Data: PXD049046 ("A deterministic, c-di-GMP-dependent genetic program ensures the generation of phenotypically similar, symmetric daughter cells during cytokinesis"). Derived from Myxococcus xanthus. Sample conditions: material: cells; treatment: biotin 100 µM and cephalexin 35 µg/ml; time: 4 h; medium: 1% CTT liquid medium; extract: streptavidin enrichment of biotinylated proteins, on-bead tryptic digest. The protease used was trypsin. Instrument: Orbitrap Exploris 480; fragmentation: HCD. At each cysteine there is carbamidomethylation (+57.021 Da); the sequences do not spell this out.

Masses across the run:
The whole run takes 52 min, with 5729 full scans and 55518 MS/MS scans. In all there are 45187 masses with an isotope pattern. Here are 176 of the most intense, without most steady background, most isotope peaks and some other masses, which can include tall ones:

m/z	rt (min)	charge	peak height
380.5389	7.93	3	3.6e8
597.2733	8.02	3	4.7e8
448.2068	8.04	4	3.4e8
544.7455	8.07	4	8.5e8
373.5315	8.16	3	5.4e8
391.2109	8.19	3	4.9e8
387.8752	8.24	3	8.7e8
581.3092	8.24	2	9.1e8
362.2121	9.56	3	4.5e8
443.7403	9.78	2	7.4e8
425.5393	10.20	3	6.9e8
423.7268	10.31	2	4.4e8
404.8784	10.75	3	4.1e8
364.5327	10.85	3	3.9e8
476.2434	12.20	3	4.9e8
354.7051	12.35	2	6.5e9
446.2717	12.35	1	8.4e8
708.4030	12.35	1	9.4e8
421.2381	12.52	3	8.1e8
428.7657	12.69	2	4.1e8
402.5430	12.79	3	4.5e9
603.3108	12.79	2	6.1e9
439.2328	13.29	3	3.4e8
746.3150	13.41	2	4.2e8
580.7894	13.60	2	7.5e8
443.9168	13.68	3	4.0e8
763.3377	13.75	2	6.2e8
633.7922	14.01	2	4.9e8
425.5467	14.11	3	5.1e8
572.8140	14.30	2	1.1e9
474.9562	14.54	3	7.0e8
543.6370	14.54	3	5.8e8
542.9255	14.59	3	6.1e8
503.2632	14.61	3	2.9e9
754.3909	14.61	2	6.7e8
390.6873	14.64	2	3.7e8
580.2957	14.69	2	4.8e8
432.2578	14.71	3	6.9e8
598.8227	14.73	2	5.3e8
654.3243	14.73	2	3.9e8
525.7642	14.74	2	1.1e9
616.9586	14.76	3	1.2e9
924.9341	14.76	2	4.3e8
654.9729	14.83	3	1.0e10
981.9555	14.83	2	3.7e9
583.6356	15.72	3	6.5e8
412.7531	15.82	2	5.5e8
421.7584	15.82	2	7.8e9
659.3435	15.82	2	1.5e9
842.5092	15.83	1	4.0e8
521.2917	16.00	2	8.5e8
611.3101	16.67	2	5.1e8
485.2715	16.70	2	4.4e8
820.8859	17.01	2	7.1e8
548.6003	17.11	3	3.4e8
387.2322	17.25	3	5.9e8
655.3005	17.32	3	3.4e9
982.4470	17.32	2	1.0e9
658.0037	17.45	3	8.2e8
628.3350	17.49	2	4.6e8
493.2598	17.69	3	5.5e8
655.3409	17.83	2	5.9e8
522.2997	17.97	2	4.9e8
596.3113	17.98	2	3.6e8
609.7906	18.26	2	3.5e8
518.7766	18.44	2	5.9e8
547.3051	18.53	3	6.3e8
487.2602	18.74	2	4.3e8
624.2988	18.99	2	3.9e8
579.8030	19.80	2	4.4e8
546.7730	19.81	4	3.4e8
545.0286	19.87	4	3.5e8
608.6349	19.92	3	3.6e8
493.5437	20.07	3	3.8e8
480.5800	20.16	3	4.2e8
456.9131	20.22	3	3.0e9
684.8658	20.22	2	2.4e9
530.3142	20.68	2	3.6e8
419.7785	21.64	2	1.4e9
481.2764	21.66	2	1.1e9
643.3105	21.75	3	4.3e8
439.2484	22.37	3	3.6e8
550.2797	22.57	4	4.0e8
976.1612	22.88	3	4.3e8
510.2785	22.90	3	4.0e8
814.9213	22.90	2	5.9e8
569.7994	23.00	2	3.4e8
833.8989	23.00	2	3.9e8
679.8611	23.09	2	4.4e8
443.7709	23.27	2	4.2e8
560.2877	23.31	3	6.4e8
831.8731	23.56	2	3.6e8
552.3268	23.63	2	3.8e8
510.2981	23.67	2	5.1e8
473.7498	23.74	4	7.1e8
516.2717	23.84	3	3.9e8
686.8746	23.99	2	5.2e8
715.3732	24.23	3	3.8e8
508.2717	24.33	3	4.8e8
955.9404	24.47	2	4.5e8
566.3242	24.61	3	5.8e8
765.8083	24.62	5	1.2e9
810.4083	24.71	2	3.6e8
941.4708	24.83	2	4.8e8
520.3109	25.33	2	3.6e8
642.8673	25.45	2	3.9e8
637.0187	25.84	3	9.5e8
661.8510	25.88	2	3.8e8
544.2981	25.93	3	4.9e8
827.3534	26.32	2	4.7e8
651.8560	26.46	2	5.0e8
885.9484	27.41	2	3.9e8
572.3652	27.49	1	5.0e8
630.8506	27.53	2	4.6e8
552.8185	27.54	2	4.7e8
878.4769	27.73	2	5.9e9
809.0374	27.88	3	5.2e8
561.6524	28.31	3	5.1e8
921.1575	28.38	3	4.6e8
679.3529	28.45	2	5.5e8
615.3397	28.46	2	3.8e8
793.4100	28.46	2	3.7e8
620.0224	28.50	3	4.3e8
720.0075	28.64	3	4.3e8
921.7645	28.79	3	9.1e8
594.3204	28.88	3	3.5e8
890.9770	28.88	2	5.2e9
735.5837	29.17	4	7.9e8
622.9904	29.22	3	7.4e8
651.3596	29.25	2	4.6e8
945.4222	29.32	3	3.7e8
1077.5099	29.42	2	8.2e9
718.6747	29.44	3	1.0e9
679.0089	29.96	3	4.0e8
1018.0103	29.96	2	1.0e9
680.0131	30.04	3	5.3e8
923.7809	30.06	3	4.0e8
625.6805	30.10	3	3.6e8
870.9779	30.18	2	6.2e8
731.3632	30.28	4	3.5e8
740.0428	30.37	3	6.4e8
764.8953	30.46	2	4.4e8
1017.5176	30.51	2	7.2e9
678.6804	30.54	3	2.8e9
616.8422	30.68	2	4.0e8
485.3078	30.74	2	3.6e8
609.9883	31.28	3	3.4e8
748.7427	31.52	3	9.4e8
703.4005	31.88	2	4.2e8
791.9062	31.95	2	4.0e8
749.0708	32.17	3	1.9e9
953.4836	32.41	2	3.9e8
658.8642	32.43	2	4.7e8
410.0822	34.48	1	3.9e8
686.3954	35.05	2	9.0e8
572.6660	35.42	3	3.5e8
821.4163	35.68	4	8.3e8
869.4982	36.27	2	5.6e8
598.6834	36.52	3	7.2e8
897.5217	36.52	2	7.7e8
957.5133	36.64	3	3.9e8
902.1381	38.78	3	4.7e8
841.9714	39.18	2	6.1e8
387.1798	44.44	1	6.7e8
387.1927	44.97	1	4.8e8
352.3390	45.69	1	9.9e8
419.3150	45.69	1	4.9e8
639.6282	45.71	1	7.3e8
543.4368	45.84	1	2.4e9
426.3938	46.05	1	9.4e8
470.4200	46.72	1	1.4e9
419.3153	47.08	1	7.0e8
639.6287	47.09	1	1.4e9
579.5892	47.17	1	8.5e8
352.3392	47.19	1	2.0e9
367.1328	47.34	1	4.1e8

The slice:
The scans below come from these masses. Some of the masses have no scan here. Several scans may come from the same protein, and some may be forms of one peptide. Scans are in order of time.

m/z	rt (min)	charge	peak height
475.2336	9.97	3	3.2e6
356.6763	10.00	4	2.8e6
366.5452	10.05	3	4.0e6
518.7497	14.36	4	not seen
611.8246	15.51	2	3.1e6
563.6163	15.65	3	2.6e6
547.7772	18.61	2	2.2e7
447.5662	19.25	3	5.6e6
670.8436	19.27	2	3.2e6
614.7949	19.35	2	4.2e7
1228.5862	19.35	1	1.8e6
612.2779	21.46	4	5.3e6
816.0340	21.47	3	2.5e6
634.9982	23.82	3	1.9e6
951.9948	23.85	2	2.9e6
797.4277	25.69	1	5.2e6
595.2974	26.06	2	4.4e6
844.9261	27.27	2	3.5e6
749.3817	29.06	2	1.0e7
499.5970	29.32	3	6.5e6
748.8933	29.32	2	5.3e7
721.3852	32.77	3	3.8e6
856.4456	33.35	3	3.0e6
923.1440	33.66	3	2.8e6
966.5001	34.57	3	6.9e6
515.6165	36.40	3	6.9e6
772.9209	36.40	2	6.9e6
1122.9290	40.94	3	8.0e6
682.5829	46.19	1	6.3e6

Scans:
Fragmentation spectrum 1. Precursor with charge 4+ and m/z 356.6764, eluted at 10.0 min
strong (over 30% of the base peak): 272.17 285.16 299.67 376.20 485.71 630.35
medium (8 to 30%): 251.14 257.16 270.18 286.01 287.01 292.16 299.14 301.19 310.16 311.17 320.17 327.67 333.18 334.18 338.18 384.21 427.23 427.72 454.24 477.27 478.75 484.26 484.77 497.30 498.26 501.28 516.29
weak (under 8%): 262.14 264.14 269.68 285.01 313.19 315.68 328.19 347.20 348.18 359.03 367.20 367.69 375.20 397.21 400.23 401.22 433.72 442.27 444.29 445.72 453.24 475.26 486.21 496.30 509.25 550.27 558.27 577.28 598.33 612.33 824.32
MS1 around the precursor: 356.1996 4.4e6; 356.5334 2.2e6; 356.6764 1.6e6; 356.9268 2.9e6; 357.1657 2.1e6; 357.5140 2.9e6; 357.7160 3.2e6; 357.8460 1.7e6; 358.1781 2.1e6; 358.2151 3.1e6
Identified fragments: 292.16 is y4^2; 327.67 is y5^2 +A; 376.20 is y6^2 +P; 251.14 is y6^3; 433.72 is y7^2 +D; 313.19 is b3 +IQA; 427.23 is b4 +N; 558.27 is b5 +M; 367.20 is y6-H2O^2; 367.69 is y6-NH3^2; 577.28 is PAHRD internal
Peptide candidates:
#1 IQANMDPAHRDR (high)
Protein: Peptide chain release factor 3 (prfC, Q1CZP6)

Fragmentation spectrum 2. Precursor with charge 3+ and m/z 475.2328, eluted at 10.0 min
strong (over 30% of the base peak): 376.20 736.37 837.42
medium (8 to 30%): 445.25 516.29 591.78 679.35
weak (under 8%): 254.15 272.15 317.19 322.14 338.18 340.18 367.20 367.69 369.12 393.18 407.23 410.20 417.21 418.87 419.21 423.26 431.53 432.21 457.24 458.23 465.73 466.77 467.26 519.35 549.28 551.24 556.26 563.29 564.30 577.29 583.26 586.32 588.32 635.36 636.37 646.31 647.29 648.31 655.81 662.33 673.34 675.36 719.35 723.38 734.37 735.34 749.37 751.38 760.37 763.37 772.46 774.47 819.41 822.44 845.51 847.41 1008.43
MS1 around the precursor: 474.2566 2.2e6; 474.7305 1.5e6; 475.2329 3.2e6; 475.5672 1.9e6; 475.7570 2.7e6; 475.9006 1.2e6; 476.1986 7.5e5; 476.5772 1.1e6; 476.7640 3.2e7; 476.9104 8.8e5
Identified fragments: 376.20 is y6^2; 556.26 is y9^2 +NMD; 591.78 is y10^2 +A; 655.81 is y11^2 +Q; 734.37 is y6-NH3; 367.20 is y6-H2O^2; 367.69 is y6-NH3^2; 583.26 is y10-NH3^2; 647.29 is y11-NH3^2; 410.20 is b4-NH3; 577.29 is PAHRD internal
Peptide candidates:
#1 IQANMDPAHRDR (fairly high)
Protein: Peptide chain release factor 3 (prfC, Q1CZP6)
Probably mixed in: ITGYAQAAR, 2+, precursor 475.76. Ions: 317.19 is y3; 445.25 is y4; 516.29 is y5; 679.35 is y6; 736.37 is y7; 837.42 is y8

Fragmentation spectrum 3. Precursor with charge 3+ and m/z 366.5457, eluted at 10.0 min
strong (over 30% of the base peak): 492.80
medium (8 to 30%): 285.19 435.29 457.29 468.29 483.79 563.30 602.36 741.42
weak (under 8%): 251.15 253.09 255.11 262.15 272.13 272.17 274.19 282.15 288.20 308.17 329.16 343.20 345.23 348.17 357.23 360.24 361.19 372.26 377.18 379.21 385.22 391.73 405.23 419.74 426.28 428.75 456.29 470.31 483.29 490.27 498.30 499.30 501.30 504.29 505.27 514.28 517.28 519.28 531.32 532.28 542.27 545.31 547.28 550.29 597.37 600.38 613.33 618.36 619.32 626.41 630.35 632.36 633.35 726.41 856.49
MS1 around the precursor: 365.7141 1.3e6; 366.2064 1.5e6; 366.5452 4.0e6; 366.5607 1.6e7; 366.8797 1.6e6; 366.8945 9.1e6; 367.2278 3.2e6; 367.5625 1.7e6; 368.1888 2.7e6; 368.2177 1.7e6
Identified fragments: 360.24 is y3 +GKR; 457.29 is y4 +P; 308.17 is b3 +AHV; 379.21 is b4 +A; 542.27 is b5 +Y; 514.28 is a5
Peptide candidates:
#1 AHVAYVPGKR (fairly high)
Protein: GTP cyclohydrolase I (HNV28_21575, A0A7Y4IKD1)
Probably mixed in: IDRIVEKPK, 3+, precursor 366.56. Ions: 372.26 is y3; 385.22 is b3; 498.30 is b4; 501.30 is y4; 597.37 is b5; 726.41 is b6

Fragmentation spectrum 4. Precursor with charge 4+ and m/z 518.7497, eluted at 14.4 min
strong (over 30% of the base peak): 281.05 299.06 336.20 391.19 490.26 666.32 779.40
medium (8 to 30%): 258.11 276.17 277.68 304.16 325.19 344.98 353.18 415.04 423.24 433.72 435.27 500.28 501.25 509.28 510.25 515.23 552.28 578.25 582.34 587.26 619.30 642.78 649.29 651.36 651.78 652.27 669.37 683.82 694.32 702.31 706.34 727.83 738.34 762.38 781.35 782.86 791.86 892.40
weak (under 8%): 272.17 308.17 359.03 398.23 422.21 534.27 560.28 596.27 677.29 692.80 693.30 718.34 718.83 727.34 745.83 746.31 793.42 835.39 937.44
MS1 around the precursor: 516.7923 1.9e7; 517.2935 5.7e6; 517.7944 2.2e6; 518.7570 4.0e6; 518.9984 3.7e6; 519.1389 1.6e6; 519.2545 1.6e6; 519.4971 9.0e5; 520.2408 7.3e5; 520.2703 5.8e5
Identified fragments: 304.16 is y2 +ER; 391.19 is y3 +S; 490.26 is y4 +V; 619.30 is y5 +E; 706.34 is y6 +S; 835.39 is y7 +E; 892.40 is y8 +G; 515.23 is y9^2 +H; 587.26 is y11^2 +GS; 651.78 is y12^2 +E; 702.31 is y13^2 +T; 745.83 is y14^2 +S; 937.44 is y17^2 +HVF; 336.20 is b3 +VVH; 435.27 is b4 +V; 582.34 is b5 +F; 669.37 is b6 +S; 683.82 is b13^2; 727.34 is b14^2 +S; 791.86 is b15^2 +E; 578.25 is y11-H2O^2; 642.78 is y12-H2O^2; 693.30 is y13-H2O^2; 651.36 is b6-H2O; 718.34 is b14-H2O^2; 782.86 is b15-H2O^2; 718.83 is b14-H2O^2 isotope
Peptide candidates:
#1 VVHVFSTEGSHGESEVSER (high)
Protein: Peptide chain release factor 3 (prfC, Q1CZP6)

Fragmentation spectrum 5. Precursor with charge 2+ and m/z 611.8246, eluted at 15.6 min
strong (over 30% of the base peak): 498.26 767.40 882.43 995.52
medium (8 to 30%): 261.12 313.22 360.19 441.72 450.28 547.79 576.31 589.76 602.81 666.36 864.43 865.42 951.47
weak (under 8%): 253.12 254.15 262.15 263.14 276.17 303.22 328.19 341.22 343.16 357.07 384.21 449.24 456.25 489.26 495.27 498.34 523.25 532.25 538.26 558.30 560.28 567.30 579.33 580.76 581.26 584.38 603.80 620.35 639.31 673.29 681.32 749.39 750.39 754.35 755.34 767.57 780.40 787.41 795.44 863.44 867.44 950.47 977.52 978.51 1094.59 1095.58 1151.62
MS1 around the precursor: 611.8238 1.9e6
Identified fragments: 303.22 is y2 +RK; 450.28 is y3 +F; 579.33 is y4 +E; 666.36 is y5 +S; 767.40 is y6 +T; 384.21 is y6^2; 882.43 is y7 +D; 441.72 is y7^2; 995.52 is y8 +I; 498.26 is y8^2; 1094.59 is y9 +V; 547.79 is y9^2; 1151.62 is y10 +G; 576.31 is y10^2; 341.22 is b4; 456.25 is b5 +D; 749.39 is y6-H2O; 864.43 is y7-H2O; 865.42 is y7-NH3; 977.52 is y8-H2O; 978.51 is y8-NH3; 489.26 is y8-H2O^2; 567.30 is y10-H2O^2; 313.22 is a4; 602.81 is p-H2O^2; 328.19 is VID internal
Peptide candidates:
#1 AGVIDTSEFRK (high)
Protein: Elongation factor P (efp, Q1D0B7)

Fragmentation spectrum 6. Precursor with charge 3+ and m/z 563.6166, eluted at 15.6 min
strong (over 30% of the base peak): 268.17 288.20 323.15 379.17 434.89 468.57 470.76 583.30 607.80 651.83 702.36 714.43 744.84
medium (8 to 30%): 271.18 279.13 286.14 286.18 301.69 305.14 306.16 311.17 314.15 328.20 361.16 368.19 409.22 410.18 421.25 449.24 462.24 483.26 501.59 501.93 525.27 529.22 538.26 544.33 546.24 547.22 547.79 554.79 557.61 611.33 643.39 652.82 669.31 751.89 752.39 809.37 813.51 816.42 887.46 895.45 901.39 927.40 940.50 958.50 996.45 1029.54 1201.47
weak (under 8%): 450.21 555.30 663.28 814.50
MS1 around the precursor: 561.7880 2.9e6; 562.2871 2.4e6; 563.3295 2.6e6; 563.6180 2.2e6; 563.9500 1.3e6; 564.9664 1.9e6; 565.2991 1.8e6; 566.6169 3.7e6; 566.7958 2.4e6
Identified fragments: 301.69 is y5^2; 483.26 is y8^2 +AYE; 547.79 is y9^2 +E; 583.30 is y10^2 +A; 651.83 is y11^2 +H; 702.36 is y12^2 +T; 468.57 is y12^3; 751.89 is y13^2 +V; 501.59 is y13^3; 525.27 is y14^3 +A; 286.14 is b3 +DAV; 557.61 is p-H2O^3; 409.22 is AVTH internal; 501.93 is y13^3 isotope; 752.39 is y13^2 isotope
Peptide candidates:
#1 DAVTHAEAYEGTLRR (high)
Protein: GTP cyclohydrolase I (HNV28_21575, A0A7Y4IKD1)

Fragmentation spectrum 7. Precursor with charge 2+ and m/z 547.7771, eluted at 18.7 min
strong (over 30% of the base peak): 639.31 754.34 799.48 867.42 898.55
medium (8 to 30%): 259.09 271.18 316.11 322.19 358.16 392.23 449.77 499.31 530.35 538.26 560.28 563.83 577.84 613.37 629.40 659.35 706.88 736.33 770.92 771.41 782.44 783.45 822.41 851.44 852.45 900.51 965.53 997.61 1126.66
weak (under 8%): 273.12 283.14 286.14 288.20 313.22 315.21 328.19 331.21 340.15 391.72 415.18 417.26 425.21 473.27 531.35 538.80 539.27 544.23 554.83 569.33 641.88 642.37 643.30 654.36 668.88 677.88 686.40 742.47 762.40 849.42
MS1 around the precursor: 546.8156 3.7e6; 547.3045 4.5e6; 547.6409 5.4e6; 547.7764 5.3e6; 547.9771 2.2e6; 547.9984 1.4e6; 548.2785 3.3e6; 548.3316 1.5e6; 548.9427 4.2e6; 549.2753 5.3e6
Against scan 5, this peptide measures about 128.10 Da lighter. Moved by the same mass: that scan's y3 to 322.19 (y2 here), y5 to 538.26 (y4 here), y6 to 639.31 (y5 here), y7 to 754.34 (y6 here), y8 to 867.42 (y7 here).
Identified fragments: 322.19 is y2 +FR; 538.26 is y4 +SE; 639.31 is y5 +T; 754.34 is y6 +D; 867.42 is y7 +I; 736.33 is y6-H2O; 425.21 is y7-H2O^2; 539.27 is p-NH3^2; 328.19 is VID internal
Peptide candidates:
#1 AGVIDTSEFR (high)
Protein: Elongation factor P (efp, Q1D0B7)
Probably mixed in: VGEEVEVVGLRPTQK, 3+, precursor 547.31. Ions: 286.14 is b3; 415.18 is b4; 473.27 is y4; 799.48 is y7; 898.55 is y8; 997.61 is y9; 1126.66 is y10

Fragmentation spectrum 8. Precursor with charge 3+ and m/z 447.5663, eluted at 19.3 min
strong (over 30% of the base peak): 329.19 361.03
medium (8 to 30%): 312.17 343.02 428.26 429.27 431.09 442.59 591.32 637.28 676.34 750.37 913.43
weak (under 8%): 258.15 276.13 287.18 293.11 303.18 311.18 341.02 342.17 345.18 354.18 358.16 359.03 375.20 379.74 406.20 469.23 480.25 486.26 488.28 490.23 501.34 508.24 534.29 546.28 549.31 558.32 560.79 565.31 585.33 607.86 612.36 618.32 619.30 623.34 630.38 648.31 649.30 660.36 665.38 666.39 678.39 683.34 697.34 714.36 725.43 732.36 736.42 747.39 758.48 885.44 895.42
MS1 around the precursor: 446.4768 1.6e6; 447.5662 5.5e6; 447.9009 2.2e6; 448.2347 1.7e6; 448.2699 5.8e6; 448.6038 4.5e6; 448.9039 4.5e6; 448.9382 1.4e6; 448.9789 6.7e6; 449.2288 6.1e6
Identified fragments: 329.19 is y3 +PGR; 428.26 is y4 +V; 591.32 is y5 +Y; 345.18 is b3 +DTK; 508.24 is b4 +Y; 637.28 is b5 +E; 750.37 is b6 +L; 913.43 is b7 +Y; 311.18 is y3-H2O; 312.17 is y3-NH3; 490.23 is b4-H2O; 732.36 is b6-H2O; 895.42 is b7-H2O; 546.28 is b9-H2O^2; 480.25 is a4; 293.11 is YE internal; 406.20 is YEL internal; 534.29 is KYEL internal
Peptide candidates:
#1 DTKYELYVPGR (high)
Protein: Uncharacterized protein (HNV28_11870, A0A7Y4IH46)
Probably mixed in: KVEEVKELLQK, 3+, precursor 448.27. Ions: 486.26 is b4; 501.34 is y4; 585.33 is b5; 630.38 is y5; 758.48 is y6

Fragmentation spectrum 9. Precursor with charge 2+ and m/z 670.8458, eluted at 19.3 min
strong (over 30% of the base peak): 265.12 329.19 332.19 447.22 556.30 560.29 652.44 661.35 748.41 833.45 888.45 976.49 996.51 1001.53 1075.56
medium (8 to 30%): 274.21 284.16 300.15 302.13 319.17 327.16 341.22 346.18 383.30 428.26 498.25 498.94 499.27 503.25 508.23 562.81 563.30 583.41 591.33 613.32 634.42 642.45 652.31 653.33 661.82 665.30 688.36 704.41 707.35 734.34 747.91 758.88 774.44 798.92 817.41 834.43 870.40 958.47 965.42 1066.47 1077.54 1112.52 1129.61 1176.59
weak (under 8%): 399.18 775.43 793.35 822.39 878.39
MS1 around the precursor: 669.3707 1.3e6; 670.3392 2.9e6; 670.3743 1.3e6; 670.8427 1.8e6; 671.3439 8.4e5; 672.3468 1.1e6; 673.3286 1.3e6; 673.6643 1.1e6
Same neutral mass as scan 8, at another charge and at about the same time. Shared peaks include that scan's b4, y3, y4 and y5.
Identified fragments: 329.19 is y3 +PGR; 428.26 is y4 +V; 591.33 is y5 +Y; 704.41 is y6 +L; 833.45 is y7 +E; 996.51 is y8 +Y; 562.81 is y9^2 +K; 613.32 is y10^2 +T; 508.23 is b4; 327.16 is b3-H2O; 498.25 is b8-NH3^2
Peptide candidates:
#1 DTKYELYVPGR (high)
Protein: Uncharacterized protein (HNV28_11870, A0A7Y4IH46)

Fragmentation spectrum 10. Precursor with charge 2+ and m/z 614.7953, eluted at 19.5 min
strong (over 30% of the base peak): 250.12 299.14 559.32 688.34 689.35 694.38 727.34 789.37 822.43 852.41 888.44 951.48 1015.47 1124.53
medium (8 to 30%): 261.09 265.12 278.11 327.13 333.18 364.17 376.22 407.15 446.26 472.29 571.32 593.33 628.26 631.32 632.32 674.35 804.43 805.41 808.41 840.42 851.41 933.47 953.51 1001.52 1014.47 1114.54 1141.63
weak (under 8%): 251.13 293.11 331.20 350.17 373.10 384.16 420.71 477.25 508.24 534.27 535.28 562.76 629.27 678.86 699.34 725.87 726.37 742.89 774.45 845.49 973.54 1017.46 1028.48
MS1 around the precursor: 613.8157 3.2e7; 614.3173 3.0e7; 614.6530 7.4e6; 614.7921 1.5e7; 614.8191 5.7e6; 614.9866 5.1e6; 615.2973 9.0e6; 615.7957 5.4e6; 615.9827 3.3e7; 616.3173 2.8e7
Identified fragments: 333.18 is y3 +GEK; 446.26 is y4 +L; 593.33 is y5 +F; 694.38 is y6 +T; 822.43 is y7 +Q; 951.48 is y8 +E; 1114.54 is y9 +Y; 278.11 is b2 +NY; 407.15 is b3 +E; 804.43 is y7-H2O; 805.41 is y7-NH3; 933.47 is y8-H2O; 261.09 is b2-NH3; 250.12 is a2
Peptide candidates:
#1 NYEQTFLGEK (high)
Protein: Elongation factor P (efp, Q1D0B7)
Probably mixed in: IVYYGPGLCGK, 2+, precursor 613.82. Ions: 364.17 is y3; 376.22 is b3; 477.25 is y4; 534.27 is y5; 631.32 is y6; 688.34 is y7; 851.41 is y8; 1014.47 is y9

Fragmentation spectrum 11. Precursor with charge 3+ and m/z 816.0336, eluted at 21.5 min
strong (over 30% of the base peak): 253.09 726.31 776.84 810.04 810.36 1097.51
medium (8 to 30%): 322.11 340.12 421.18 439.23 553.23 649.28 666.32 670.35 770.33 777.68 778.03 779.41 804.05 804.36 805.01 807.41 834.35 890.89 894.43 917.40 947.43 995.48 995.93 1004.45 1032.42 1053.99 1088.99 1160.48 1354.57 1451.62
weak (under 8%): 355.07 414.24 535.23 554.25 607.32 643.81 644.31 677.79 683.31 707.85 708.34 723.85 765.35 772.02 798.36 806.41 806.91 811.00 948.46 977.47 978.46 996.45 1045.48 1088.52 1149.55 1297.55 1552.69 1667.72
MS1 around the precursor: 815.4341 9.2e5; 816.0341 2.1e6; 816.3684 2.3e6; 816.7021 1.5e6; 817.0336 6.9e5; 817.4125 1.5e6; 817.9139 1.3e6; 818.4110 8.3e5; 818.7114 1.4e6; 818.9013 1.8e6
Identified fragments: 439.23 is y3 +TYR; 554.25 is y4 +D; 683.31 is y5 +E; 770.33 is y6 +S; 917.40 is y7 +F; 1032.42 is y8 +D; 1160.48 is y9 +Q; 1297.55 is y10 +H; 649.28 is y10^2; 1354.57 is y11 +G; 677.79 is y11^2; 1451.62 is y12 +P; 726.31 is y12^2; 1552.69 is y13 +T; 776.84 is y13^2; 1667.72 is y14 +D; 834.35 is y14^2; 890.89 is y15^2 +L; 947.43 is y16^2 +L; 1053.99 is y18^2 +VN; 1097.51 is y19^2 +S; 253.09 is b2 +DH; 340.12 is b3 +S; 553.23 is b5 +VN; 666.32 is b6 +L; 779.41 is b7 +L; 894.43 is b8 +D; 995.48 is b9 +T; 1149.55 is b11 +PG; 643.81 is b12^2 +H; 707.85 is b13^2 +Q; 765.35 is b14^2 +D; 1004.45 is b18^2; 1045.48 is y18-NH3^2; 1088.52 is y19-H2O^2; 1088.99 is y19-NH3^2; 322.11 is b3-H2O; 421.18 is b4-H2O; 535.23 is b5-H2O; 977.47 is b9-H2O; 978.46 is b9-NH3; 995.93 is b18-NH3^2; 810.04 is p-H2O^3; 810.36 is p-NH3^3; 414.24 is SVNL internal; 644.31 is b12^2 isotope; 708.34 is b13^2 isotope
Peptide candidates:
#1 DHSVNLLDTPGHQDFSEDTYR (high)
Protein: Peptide chain release factor 3 (prfC, Q1CZP6)

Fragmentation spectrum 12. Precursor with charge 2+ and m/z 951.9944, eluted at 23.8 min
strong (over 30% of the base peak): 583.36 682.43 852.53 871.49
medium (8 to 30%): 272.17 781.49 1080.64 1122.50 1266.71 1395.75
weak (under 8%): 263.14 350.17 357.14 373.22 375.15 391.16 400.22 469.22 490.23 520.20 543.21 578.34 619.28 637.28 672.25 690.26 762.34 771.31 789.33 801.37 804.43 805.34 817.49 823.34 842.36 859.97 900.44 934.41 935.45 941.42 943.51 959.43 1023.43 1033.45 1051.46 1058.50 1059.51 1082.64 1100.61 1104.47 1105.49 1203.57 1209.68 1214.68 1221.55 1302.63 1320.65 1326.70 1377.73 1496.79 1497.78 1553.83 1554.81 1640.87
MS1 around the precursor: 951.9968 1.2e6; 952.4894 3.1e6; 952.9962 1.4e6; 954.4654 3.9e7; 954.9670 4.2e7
Identified fragments: 272.17 is y2 +PR; 373.22 is y3 +T; 583.36 is y5 +PL; 682.43 is y6 +V; 781.49 is y7 +V; 852.53 is y8 +A; 1080.64 is y10 +EV; 1209.68 is y11 +E; 1266.71 is y12 +G; 1395.75 is y13 +E; 1496.79 is y14 +T; 1553.83 is y15 +G; 263.14 is b2 +VY; 350.17 is b3 +S; 637.28 is b6 +GTE; 823.34 is b8 +GE; 1051.46 is b10 +EV; 1122.50 is b11 +A; 1221.55 is b12 +V; 1320.65 is b13 +V; 1377.73 is y13-H2O; 490.23 is b5-H2O; 619.28 is b6-H2O; 805.34 is b8-H2O; 1033.45 is b10-H2O; 1302.63 is b13-H2O; 375.15 is SGTE internal
Peptide candidates:
#1 VYSGTEGEEVAVVPLTPR (high)
Protein: Uncharacterized protein (HNV28_11870, A0A7Y4IH46)

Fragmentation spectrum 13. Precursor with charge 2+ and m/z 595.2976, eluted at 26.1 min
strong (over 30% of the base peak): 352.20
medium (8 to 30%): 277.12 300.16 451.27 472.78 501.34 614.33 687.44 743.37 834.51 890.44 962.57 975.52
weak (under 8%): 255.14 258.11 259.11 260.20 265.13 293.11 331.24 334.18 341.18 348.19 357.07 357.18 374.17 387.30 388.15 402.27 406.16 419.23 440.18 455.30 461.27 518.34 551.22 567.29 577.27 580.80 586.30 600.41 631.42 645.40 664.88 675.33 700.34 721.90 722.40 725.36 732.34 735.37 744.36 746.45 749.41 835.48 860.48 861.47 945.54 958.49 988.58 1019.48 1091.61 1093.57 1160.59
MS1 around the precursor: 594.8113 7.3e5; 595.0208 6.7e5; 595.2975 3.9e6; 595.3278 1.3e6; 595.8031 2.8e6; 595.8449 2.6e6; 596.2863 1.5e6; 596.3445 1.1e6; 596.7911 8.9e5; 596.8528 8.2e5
Identified fragments: 255.14 is y2 +VH; 352.20 is y3 +P; 451.27 is y4 +V; 614.33 is y5 +Y; 743.37 is y6 +E; 890.44 is y7 +F; 1019.48 is y8 +E; 300.16 is b3 +GLE; 334.18 is y3-H2O; 725.36 is y6-H2O; 586.30 is p-H2O^2; 259.11 is EF-H2O internal; 277.12 is EF internal; 293.11 is EY internal; 388.15 is EFE-H2O internal; 406.16 is EFE internal; 440.18 is FEY internal
Peptide candidates:
#1 GLEFEYVPVH (high)
Protein: Maleylacetoacetate isomerase (maiA, A0A7Y4IE22)

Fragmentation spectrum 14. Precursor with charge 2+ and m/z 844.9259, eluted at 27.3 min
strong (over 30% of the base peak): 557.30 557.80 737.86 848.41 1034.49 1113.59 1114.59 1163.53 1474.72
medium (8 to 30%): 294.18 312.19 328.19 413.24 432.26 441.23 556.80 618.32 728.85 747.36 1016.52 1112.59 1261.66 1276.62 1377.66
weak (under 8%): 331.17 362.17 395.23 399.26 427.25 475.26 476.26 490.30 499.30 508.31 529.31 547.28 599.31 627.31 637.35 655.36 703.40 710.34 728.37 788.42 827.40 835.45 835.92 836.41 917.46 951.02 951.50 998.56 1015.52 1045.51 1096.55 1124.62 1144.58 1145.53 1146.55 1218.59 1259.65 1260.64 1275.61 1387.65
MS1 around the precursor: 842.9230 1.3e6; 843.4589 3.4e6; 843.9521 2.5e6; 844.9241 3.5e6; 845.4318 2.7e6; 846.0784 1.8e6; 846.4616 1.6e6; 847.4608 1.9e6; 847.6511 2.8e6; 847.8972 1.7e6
Identified fragments: 432.26 is y4; 547.28 is y5 +D; 618.32 is y6 +A; 747.36 is y7 +E; 848.41 is y8 +T; 1034.49 is y9 +W; 1163.53 is y10 +E; 1276.62 is y11 +L; 1377.66 is y12 +T; 1474.72 is y13 +P; 737.86 is y13^2; 312.19 is b3 +TLP; 413.24 is b4 +T; 655.36 is b6 +LE; 728.85 is y13-H2O^2; 294.18 is b3-H2O; 395.23 is b4-H2O; 508.31 is b5-H2O; 835.92 is p-H2O^2; 836.41 is p-NH3^2; 441.23 is PTLE internal; 627.31 is PTLEW internal
Peptide candidates:
#1 TLPTLEWTEADGTVR (high)
Protein: Maleylacetoacetate isomerase (maiA, A0A7Y4IE22)
Probably mixed in: VLDVFPPYQQPQVR, 2+, precursor 843.46. Ions: 328.19 is b3; 427.25 is b4; 499.30 is y4; 1112.59 is y9; 1259.65 is y10

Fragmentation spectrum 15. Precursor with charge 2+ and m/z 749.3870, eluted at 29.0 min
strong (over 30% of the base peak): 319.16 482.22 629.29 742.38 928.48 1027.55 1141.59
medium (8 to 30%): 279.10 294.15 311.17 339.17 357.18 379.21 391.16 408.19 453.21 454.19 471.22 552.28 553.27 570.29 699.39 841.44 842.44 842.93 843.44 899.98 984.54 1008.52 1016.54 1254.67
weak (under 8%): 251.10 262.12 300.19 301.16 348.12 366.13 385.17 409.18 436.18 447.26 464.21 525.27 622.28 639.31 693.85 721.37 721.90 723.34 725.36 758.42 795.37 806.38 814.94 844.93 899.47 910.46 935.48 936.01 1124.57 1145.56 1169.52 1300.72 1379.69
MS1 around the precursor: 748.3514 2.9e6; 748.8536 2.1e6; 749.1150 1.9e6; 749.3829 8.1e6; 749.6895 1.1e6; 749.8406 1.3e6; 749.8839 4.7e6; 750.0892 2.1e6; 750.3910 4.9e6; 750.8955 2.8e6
Identified fragments: 319.16 is y3 +N[Deamidated]GK; 482.22 is y4 +Y; 629.29 is y5 +F; 742.38 is y6 +L; 841.44 is y7 +V; 928.48 is y8 +S; 1027.55 is y9 +V; 1141.59 is y10 +N; 1254.67 is y11 +I; 357.18 is b3 +ENI; 471.22 is b4 +N; 570.29 is b5 +V; 1016.54 is b9; 464.21 is y4-H2O; 910.46 is y8-H2O; 339.17 is b3-H2O; 453.21 is b4-H2O; 454.19 is b4-NH3; 552.28 is b5-H2O; 553.27 is b5-NH3; 639.31 is b6-H2O; 251.10 is YN[Deamidated]-CO internal; 279.10 is YN[Deamidated] internal; 300.19 is SVL internal; 447.26 is SVLF internal
Peptide candidates:
#1 ENINVSVLFYN[Deamidated]GK (fairly high)
Protein: Elongation factor P (efp, Q1D0B7)

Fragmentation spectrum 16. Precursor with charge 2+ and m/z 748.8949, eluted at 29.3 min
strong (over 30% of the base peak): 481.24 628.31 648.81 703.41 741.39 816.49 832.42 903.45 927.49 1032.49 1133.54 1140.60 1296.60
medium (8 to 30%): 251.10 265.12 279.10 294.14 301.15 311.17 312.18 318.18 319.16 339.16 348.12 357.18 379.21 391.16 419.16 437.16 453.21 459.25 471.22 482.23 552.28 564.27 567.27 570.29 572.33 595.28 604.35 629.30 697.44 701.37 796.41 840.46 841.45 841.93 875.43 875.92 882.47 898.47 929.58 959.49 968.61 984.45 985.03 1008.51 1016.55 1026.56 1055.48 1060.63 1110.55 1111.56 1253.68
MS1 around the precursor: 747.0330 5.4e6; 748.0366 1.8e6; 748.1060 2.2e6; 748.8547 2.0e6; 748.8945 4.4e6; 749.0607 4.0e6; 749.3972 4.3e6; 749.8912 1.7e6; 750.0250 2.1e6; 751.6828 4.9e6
Relative to scan 15, the neutral mass is about 0.98 Da lighter. The peaks in common include that scan's b3, b4, b5 and b9. Shifted by that mass: that scan's y3 to 318.18, y4 to 481.24, y5 to 628.31, y6 to 741.39, y7 to 840.46.
Identified fragments: 318.18 is y3 +NGK; 481.24 is y4 +Y; 628.31 is y5 +F; 741.39 is y6 +L; 840.46 is y7 +V; 927.49 is y8 +S; 1026.56 is y9 +V; 1140.60 is y10 +N; 1253.68 is y11 +I; 357.18 is b3 +ENI; 471.22 is b4 +N; 570.29 is b5 +V; 1016.55 is b9; 301.15 is y3-NH3; 339.16 is b3-H2O; 453.21 is b4-H2O; 552.28 is b5-H2O
Peptide candidates:
#1 ENINVSVLFYNGK (fairly high)
Protein: Elongation factor P (efp, Q1D0B7)

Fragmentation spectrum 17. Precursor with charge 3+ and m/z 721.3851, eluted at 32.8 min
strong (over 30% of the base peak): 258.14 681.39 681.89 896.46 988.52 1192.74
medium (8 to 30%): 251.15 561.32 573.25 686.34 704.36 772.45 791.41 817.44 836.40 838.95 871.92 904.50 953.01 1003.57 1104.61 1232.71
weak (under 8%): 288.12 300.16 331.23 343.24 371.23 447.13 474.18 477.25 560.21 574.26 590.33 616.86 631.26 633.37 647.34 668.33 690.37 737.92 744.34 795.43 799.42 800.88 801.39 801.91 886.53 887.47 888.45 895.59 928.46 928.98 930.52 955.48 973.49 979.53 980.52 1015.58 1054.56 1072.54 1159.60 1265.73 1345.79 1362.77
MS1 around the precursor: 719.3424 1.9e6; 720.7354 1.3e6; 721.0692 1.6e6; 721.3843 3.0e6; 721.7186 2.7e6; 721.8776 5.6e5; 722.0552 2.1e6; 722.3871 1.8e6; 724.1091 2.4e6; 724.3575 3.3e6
Identified fragments: 331.23 is y3 +LAK; 561.32 is y5 +TE; 690.37 is y6 +E; 791.41 is y7 +T; 904.50 is y8 +L; 1003.57 is y9 +V; 1104.61 is y10 +T; 1232.71 is y11 +K; 616.86 is y11^2; 1345.79 is y12 +I; 737.92 is y13^2 +E; 795.43 is y14^2 +D; 838.95 is y15^2 +S; 896.46 is y16^2 +D; 953.01 is y17^2 +I; 988.52 is y18^2 +A; 258.14 is b3 +SVA; 371.23 is b4 +I; 887.47 is y8-NH3; 979.53 is y18-H2O^2; 343.24 is a4; 447.13 is DSDE internal
Peptide candidates:
#1 SVAIDSDEIKTVLTETELAK (high)
Protein: Peptide chain release factor 3 (prfC, Q1CZP6)
Probably mixed in: DATGEVIIPPGPQLGGLVVEAK, 3+, precursor 720.74. Ions: 288.12 is b3; 474.18 is b5; 573.25 is b6; 686.34 is b7; 772.45 is y8; 799.42 is b8

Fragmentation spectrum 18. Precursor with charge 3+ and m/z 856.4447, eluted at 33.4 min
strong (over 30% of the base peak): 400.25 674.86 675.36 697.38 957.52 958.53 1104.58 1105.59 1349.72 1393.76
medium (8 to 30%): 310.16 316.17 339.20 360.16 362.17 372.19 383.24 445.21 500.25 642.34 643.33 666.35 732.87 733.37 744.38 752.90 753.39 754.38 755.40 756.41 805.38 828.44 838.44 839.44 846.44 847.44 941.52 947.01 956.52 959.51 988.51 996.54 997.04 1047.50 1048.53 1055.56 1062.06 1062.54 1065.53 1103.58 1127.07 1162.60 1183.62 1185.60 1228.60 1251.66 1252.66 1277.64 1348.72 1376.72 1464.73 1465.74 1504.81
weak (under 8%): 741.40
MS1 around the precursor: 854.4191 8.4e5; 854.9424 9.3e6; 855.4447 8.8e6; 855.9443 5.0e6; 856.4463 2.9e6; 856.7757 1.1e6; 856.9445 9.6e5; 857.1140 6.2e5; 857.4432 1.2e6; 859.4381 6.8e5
Identified fragments: 383.24 is y3 +HVK; 642.34 is y5 +MQ; 741.40 is y6 +V; 828.44 is y7 +S; 941.52 is y8 +L; 1055.56 is y9 +N; 1183.62 is y10 +Q; 1393.76 is y12 +PL; 697.38 is y12^2; 947.01 is y17^2; 996.54 is y18^2 +V; 1062.06 is y19^2 +M; 316.17 is b3 +MLA; 445.21 is b4 +E; 1376.72 is y12-NH3; 1504.81 is y13-NH3; 752.90 is y13-NH3^2; 339.20 is IQP internal; 360.16 is EMV internal; 372.19 is NSGI internal; 997.04 is y18^2 isotope
Peptide candidates:
#1 MLAEMVNSGIQPLQNLSVMQHVK (high)
Protein: Maleylacetoacetate isomerase (maiA, A0A7Y4IE22)

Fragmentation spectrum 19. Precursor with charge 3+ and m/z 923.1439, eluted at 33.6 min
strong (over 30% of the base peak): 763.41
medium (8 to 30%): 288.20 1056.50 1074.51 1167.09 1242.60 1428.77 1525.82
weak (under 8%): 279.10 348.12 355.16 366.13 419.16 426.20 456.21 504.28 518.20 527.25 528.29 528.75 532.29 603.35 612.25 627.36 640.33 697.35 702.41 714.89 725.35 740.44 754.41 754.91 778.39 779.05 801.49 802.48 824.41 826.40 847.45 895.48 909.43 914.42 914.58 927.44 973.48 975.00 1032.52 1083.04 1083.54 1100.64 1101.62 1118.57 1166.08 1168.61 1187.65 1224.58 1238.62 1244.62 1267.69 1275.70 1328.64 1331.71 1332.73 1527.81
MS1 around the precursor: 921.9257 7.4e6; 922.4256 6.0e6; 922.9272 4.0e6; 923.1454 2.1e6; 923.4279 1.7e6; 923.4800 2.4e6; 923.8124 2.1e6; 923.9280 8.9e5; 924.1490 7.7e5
Identified fragments: 288.20 is y2 +LR; 504.28 is y4 +TD; 603.35 is y5 +V; 702.41 is y6 +V; 801.49 is y7 +V; 1100.64 is y10 +GEL; 1187.65 is y11 +S; 1331.71 is y13 +GS; 1428.77 is y14 +P; 714.89 is y14^2; 1525.82 is y15 +P; 763.41 is y15^2; 847.45 is y17^2 +PA; 456.21 is b4; 527.25 is b5 +A; 640.33 is b6 +L; 697.35 is b7 +G; 826.40 is b8 +E; 927.44 is b9 +T; 1074.51 is b10 +F; 1242.60 is b12 +PA; 754.41 is y15-H2O^2; 754.91 is y15-NH3^2; 909.43 is b9-H2O; 1056.50 is b10-H2O; 1224.58 is b12-H2O; 355.16 is PEQ internal; 426.20 is PEQA internal
Peptide candidates:
#1 TPEQALGETFPAPPGSSGELVVVTDLR (high)
Protein: GTP cyclohydrolase I (HNV28_21575, A0A7Y4IKD1)
Probably mixed in: VFFDADGELLIVPQAGR, 2+, precursor 923.99. Ions: 528.29 is y5; 627.36 is y6; 740.44 is y7; 1267.69 is y12

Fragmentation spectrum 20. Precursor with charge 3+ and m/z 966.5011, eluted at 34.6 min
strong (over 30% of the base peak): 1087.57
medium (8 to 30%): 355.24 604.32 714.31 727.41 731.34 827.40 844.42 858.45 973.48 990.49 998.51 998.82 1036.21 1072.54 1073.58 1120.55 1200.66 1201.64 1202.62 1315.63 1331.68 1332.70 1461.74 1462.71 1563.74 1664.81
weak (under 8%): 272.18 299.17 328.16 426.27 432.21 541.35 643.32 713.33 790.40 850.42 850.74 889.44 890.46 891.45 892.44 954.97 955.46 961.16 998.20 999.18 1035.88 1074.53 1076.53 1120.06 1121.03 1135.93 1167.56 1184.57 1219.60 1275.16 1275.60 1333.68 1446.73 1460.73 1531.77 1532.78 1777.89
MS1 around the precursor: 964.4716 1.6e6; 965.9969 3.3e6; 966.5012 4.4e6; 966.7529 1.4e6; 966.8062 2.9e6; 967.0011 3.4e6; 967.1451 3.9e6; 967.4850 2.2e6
Identified fragments: no ion series assigned
Peptide candidates: no confident match
Several fragments fit a peptide of similar m/z: LNATAEMIPVTWPQFGR, 2+, precursor 966.00. Ions: 299.17 is b3; 604.32 is y5; 731.34 is b7; 790.40 is y6; 844.42 is b8; 1087.57 is y9; 1200.66 is y10; 1460.73 is y12; 1531.77 is y13

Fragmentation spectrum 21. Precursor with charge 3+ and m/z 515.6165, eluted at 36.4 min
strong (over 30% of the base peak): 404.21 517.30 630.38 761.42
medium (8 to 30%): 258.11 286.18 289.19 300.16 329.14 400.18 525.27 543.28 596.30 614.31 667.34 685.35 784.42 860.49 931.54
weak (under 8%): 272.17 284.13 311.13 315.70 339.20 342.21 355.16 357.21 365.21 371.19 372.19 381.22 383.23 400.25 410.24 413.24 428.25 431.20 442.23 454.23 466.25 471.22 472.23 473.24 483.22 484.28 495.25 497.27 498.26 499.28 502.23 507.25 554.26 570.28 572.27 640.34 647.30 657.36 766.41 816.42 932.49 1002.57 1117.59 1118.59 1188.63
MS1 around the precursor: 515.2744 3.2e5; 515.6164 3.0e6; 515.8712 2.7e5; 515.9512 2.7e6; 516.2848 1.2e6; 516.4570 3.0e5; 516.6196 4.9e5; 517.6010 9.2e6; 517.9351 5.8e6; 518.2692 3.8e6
Identified fragments: 289.19 is y3 +AAK; 404.21 is y4 +D; 517.30 is y5 +I; 630.38 is y6 +L; 315.70 is y6^2; 761.42 is y7 +M; 381.22 is y7^2; 860.49 is y8 +V; 931.54 is y9 +A; 1002.57 is y10 +A; 1117.59 is y11 +D; 1188.63 is y12 +A; 286.18 is b3 +TLA; 357.21 is b4 +A; 428.25 is b5 +A; 543.28 is b6 +D; 614.31 is b7 +A; 685.35 is b8 +A; 784.42 is b9 +V; 339.20 is b4-H2O; 410.24 is b5-H2O; 525.27 is b6-H2O; 596.30 is b7-H2O; 667.34 is b8-H2O; 766.41 is b9-H2O; 657.36 is a8; 258.11 is AAD internal; 300.16 is IDA internal; 329.14 is AAAD internal; 342.21 is LID internal; 371.19 is IDAA internal; 413.24 is LIDA internal; 473.24 is MLID internal; 1118.59 is y11 isotope
Peptide candidates:
#1 TLAAADAAVMLIDAAK (high)
Protein: Peptide chain release factor 3 (prfC, Q1CZP6)

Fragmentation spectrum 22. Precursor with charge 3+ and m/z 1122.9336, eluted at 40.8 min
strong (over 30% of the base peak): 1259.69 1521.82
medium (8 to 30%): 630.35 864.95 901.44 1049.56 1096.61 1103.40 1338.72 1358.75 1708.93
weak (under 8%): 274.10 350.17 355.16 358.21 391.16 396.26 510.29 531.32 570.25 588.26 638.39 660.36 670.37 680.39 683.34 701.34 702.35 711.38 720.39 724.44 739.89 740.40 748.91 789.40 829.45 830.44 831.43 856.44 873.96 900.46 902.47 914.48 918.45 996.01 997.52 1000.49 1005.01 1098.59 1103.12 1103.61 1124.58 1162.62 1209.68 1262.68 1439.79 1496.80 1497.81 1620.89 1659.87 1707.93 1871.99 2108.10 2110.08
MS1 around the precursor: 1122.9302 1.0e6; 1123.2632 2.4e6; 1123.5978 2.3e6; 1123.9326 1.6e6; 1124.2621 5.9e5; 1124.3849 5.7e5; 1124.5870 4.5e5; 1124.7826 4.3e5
Identified fragments: 531.32 is y5; 660.36 is y6 +E; 789.40 is y7 +E; 902.47 is y8 +I; 1049.56 is y9 +F; 1162.62 is y10 +L; 1259.69 is y11 +P; 630.35 is y11^2; 1358.75 is y12 +V; 1521.82 is y13 +Y; 1620.89 is y14 +V; 1707.93 is y15 +S; 1497.81 is y28^2; 274.10 is b3 +GDT; 588.26 is b7; 701.34 is b8 +L; 829.45 is b9 +K; 997.52 is b11 +PA; 1096.61 is b12 +V; 1209.68 is b13 +L; 1338.72 is b14 +E; 1439.79 is b15 +T; 720.39 is b15^2; 1496.80 is b16 +G; 748.91 is b16^2; 1659.87 is b17 +Y; 830.44 is b17^2; 873.96 is b18^2 +S; 1005.01 is b20^2 +VY; 2108.10 is b21 +V; 355.16 is b4-H2O; 570.25 is b7-H2O; 683.34 is b8-H2O; 711.38 is b15-H2O^2; 739.89 is b16-H2O^2; 740.40 is b16-NH3^2; 864.95 is b18-H2O^2; 914.48 is b19-H2O^2; 996.01 is b20-H2O^2; 350.17 is YSV internal; 358.21 is PLF internal; 396.26 is KPAV internal; 510.29 is PAVLE internal; 1708.93 is y15 isotope
Peptide candidates:
#1 GDTVSGALKPAVLETGYSVYVPLFIEEGDVLK (high)
Protein: Elongation factor P (efp, Q1D0B7)

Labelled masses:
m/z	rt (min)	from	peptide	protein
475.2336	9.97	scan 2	IQANMDPAHRDR	prfC
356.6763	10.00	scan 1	IQANMDPAHRDR	prfC
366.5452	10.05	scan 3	AHVAYVPGKR	GTP cyclohydrolase I (A0A7Y4IKD1)
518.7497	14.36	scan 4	VVHVFSTEGSHGESEVSER	prfC
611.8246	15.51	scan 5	AGVIDTSEFRK	efp
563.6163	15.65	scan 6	DAVTHAEAYEGTLRR	GTP cyclohydrolase I (A0A7Y4IKD1)
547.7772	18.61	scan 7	AGVIDTSEFR	efp
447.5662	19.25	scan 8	DTKYELYVPGR	Uncharacterized protein (A0A7Y4IH46)
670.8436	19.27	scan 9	DTKYELYVPGR	Uncharacterized protein (A0A7Y4IH46)
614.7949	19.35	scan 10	NYEQTFLGEK	efp
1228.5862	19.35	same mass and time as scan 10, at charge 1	NYEQTFLGEK	efp
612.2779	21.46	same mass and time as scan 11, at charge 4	DHSVNLLDTPGHQDFSEDTYR	prfC
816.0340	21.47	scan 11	DHSVNLLDTPGHQDFSEDTYR	prfC
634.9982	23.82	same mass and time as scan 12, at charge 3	VYSGTEGEEVAVVPLTPR	Uncharacterized protein (A0A7Y4IH46)
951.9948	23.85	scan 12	VYSGTEGEEVAVVPLTPR	Uncharacterized protein (A0A7Y4IH46)
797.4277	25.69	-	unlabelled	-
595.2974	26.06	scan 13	GLEFEYVPVH	maiA
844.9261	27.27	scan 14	TLPTLEWTEADGTVR	maiA
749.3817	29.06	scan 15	ENINVSVLFYN[Deamidated]GK	efp
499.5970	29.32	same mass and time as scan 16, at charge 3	ENINVSVLFYNGK	efp
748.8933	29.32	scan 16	ENINVSVLFYNGK	efp
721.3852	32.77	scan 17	SVAIDSDEIKTVLTETELAK	prfC
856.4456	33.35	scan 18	MLAEMVNSGIQPLQNLSVMQHVK	maiA
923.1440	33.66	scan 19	TPEQALGETFPAPPGSSGELVVVTDLR	GTP cyclohydrolase I (A0A7Y4IKD1)
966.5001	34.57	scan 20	unlabelled	-
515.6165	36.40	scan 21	TLAAADAAVMLIDAAK	prfC
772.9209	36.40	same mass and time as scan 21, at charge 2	TLAAADAAVMLIDAAK	prfC
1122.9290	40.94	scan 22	GDTVSGALKPAVLETGYSVYVPLFIEEGDVLK	efp
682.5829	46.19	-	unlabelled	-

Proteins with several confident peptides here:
- Scans 1, 2, 4, 11, 17 and 21: 5 peptides of Peptide chain release factor 3 (prfC, Q1CZP6). These scans cover residues 80-116, 188-226 and 303-314 of its 541 residues.
- Scans 3, 6 and 19: 3 peptides of GTP cyclohydrolase I (HNV28_21575, A0A7Y4IKD1). These scans cover residues 43-69, 85-94 and 155-169 of its 185 residues.
- Scans 5, 7, 10, 15, 16 and 22: 5 peptides of Elongation factor P (efp, Q1D0B7). These scans cover residues 2-12, 90-99, 110-122 and 145-176 of its 192 residues.
- Scans 8, 9 and 12: 2 peptides of Uncharacterized protein (HNV28_11870, A0A7Y4IH46). These scans cover residues 76-93 and 147-157 of its 316 residues.
- Scans 13, 14 and 18: 3 peptides of Maleylacetoacetate isomerase (maiA, A0A7Y4IE22). These scans cover residues 26-35, 56-70 and 104-126 of its 219 residues.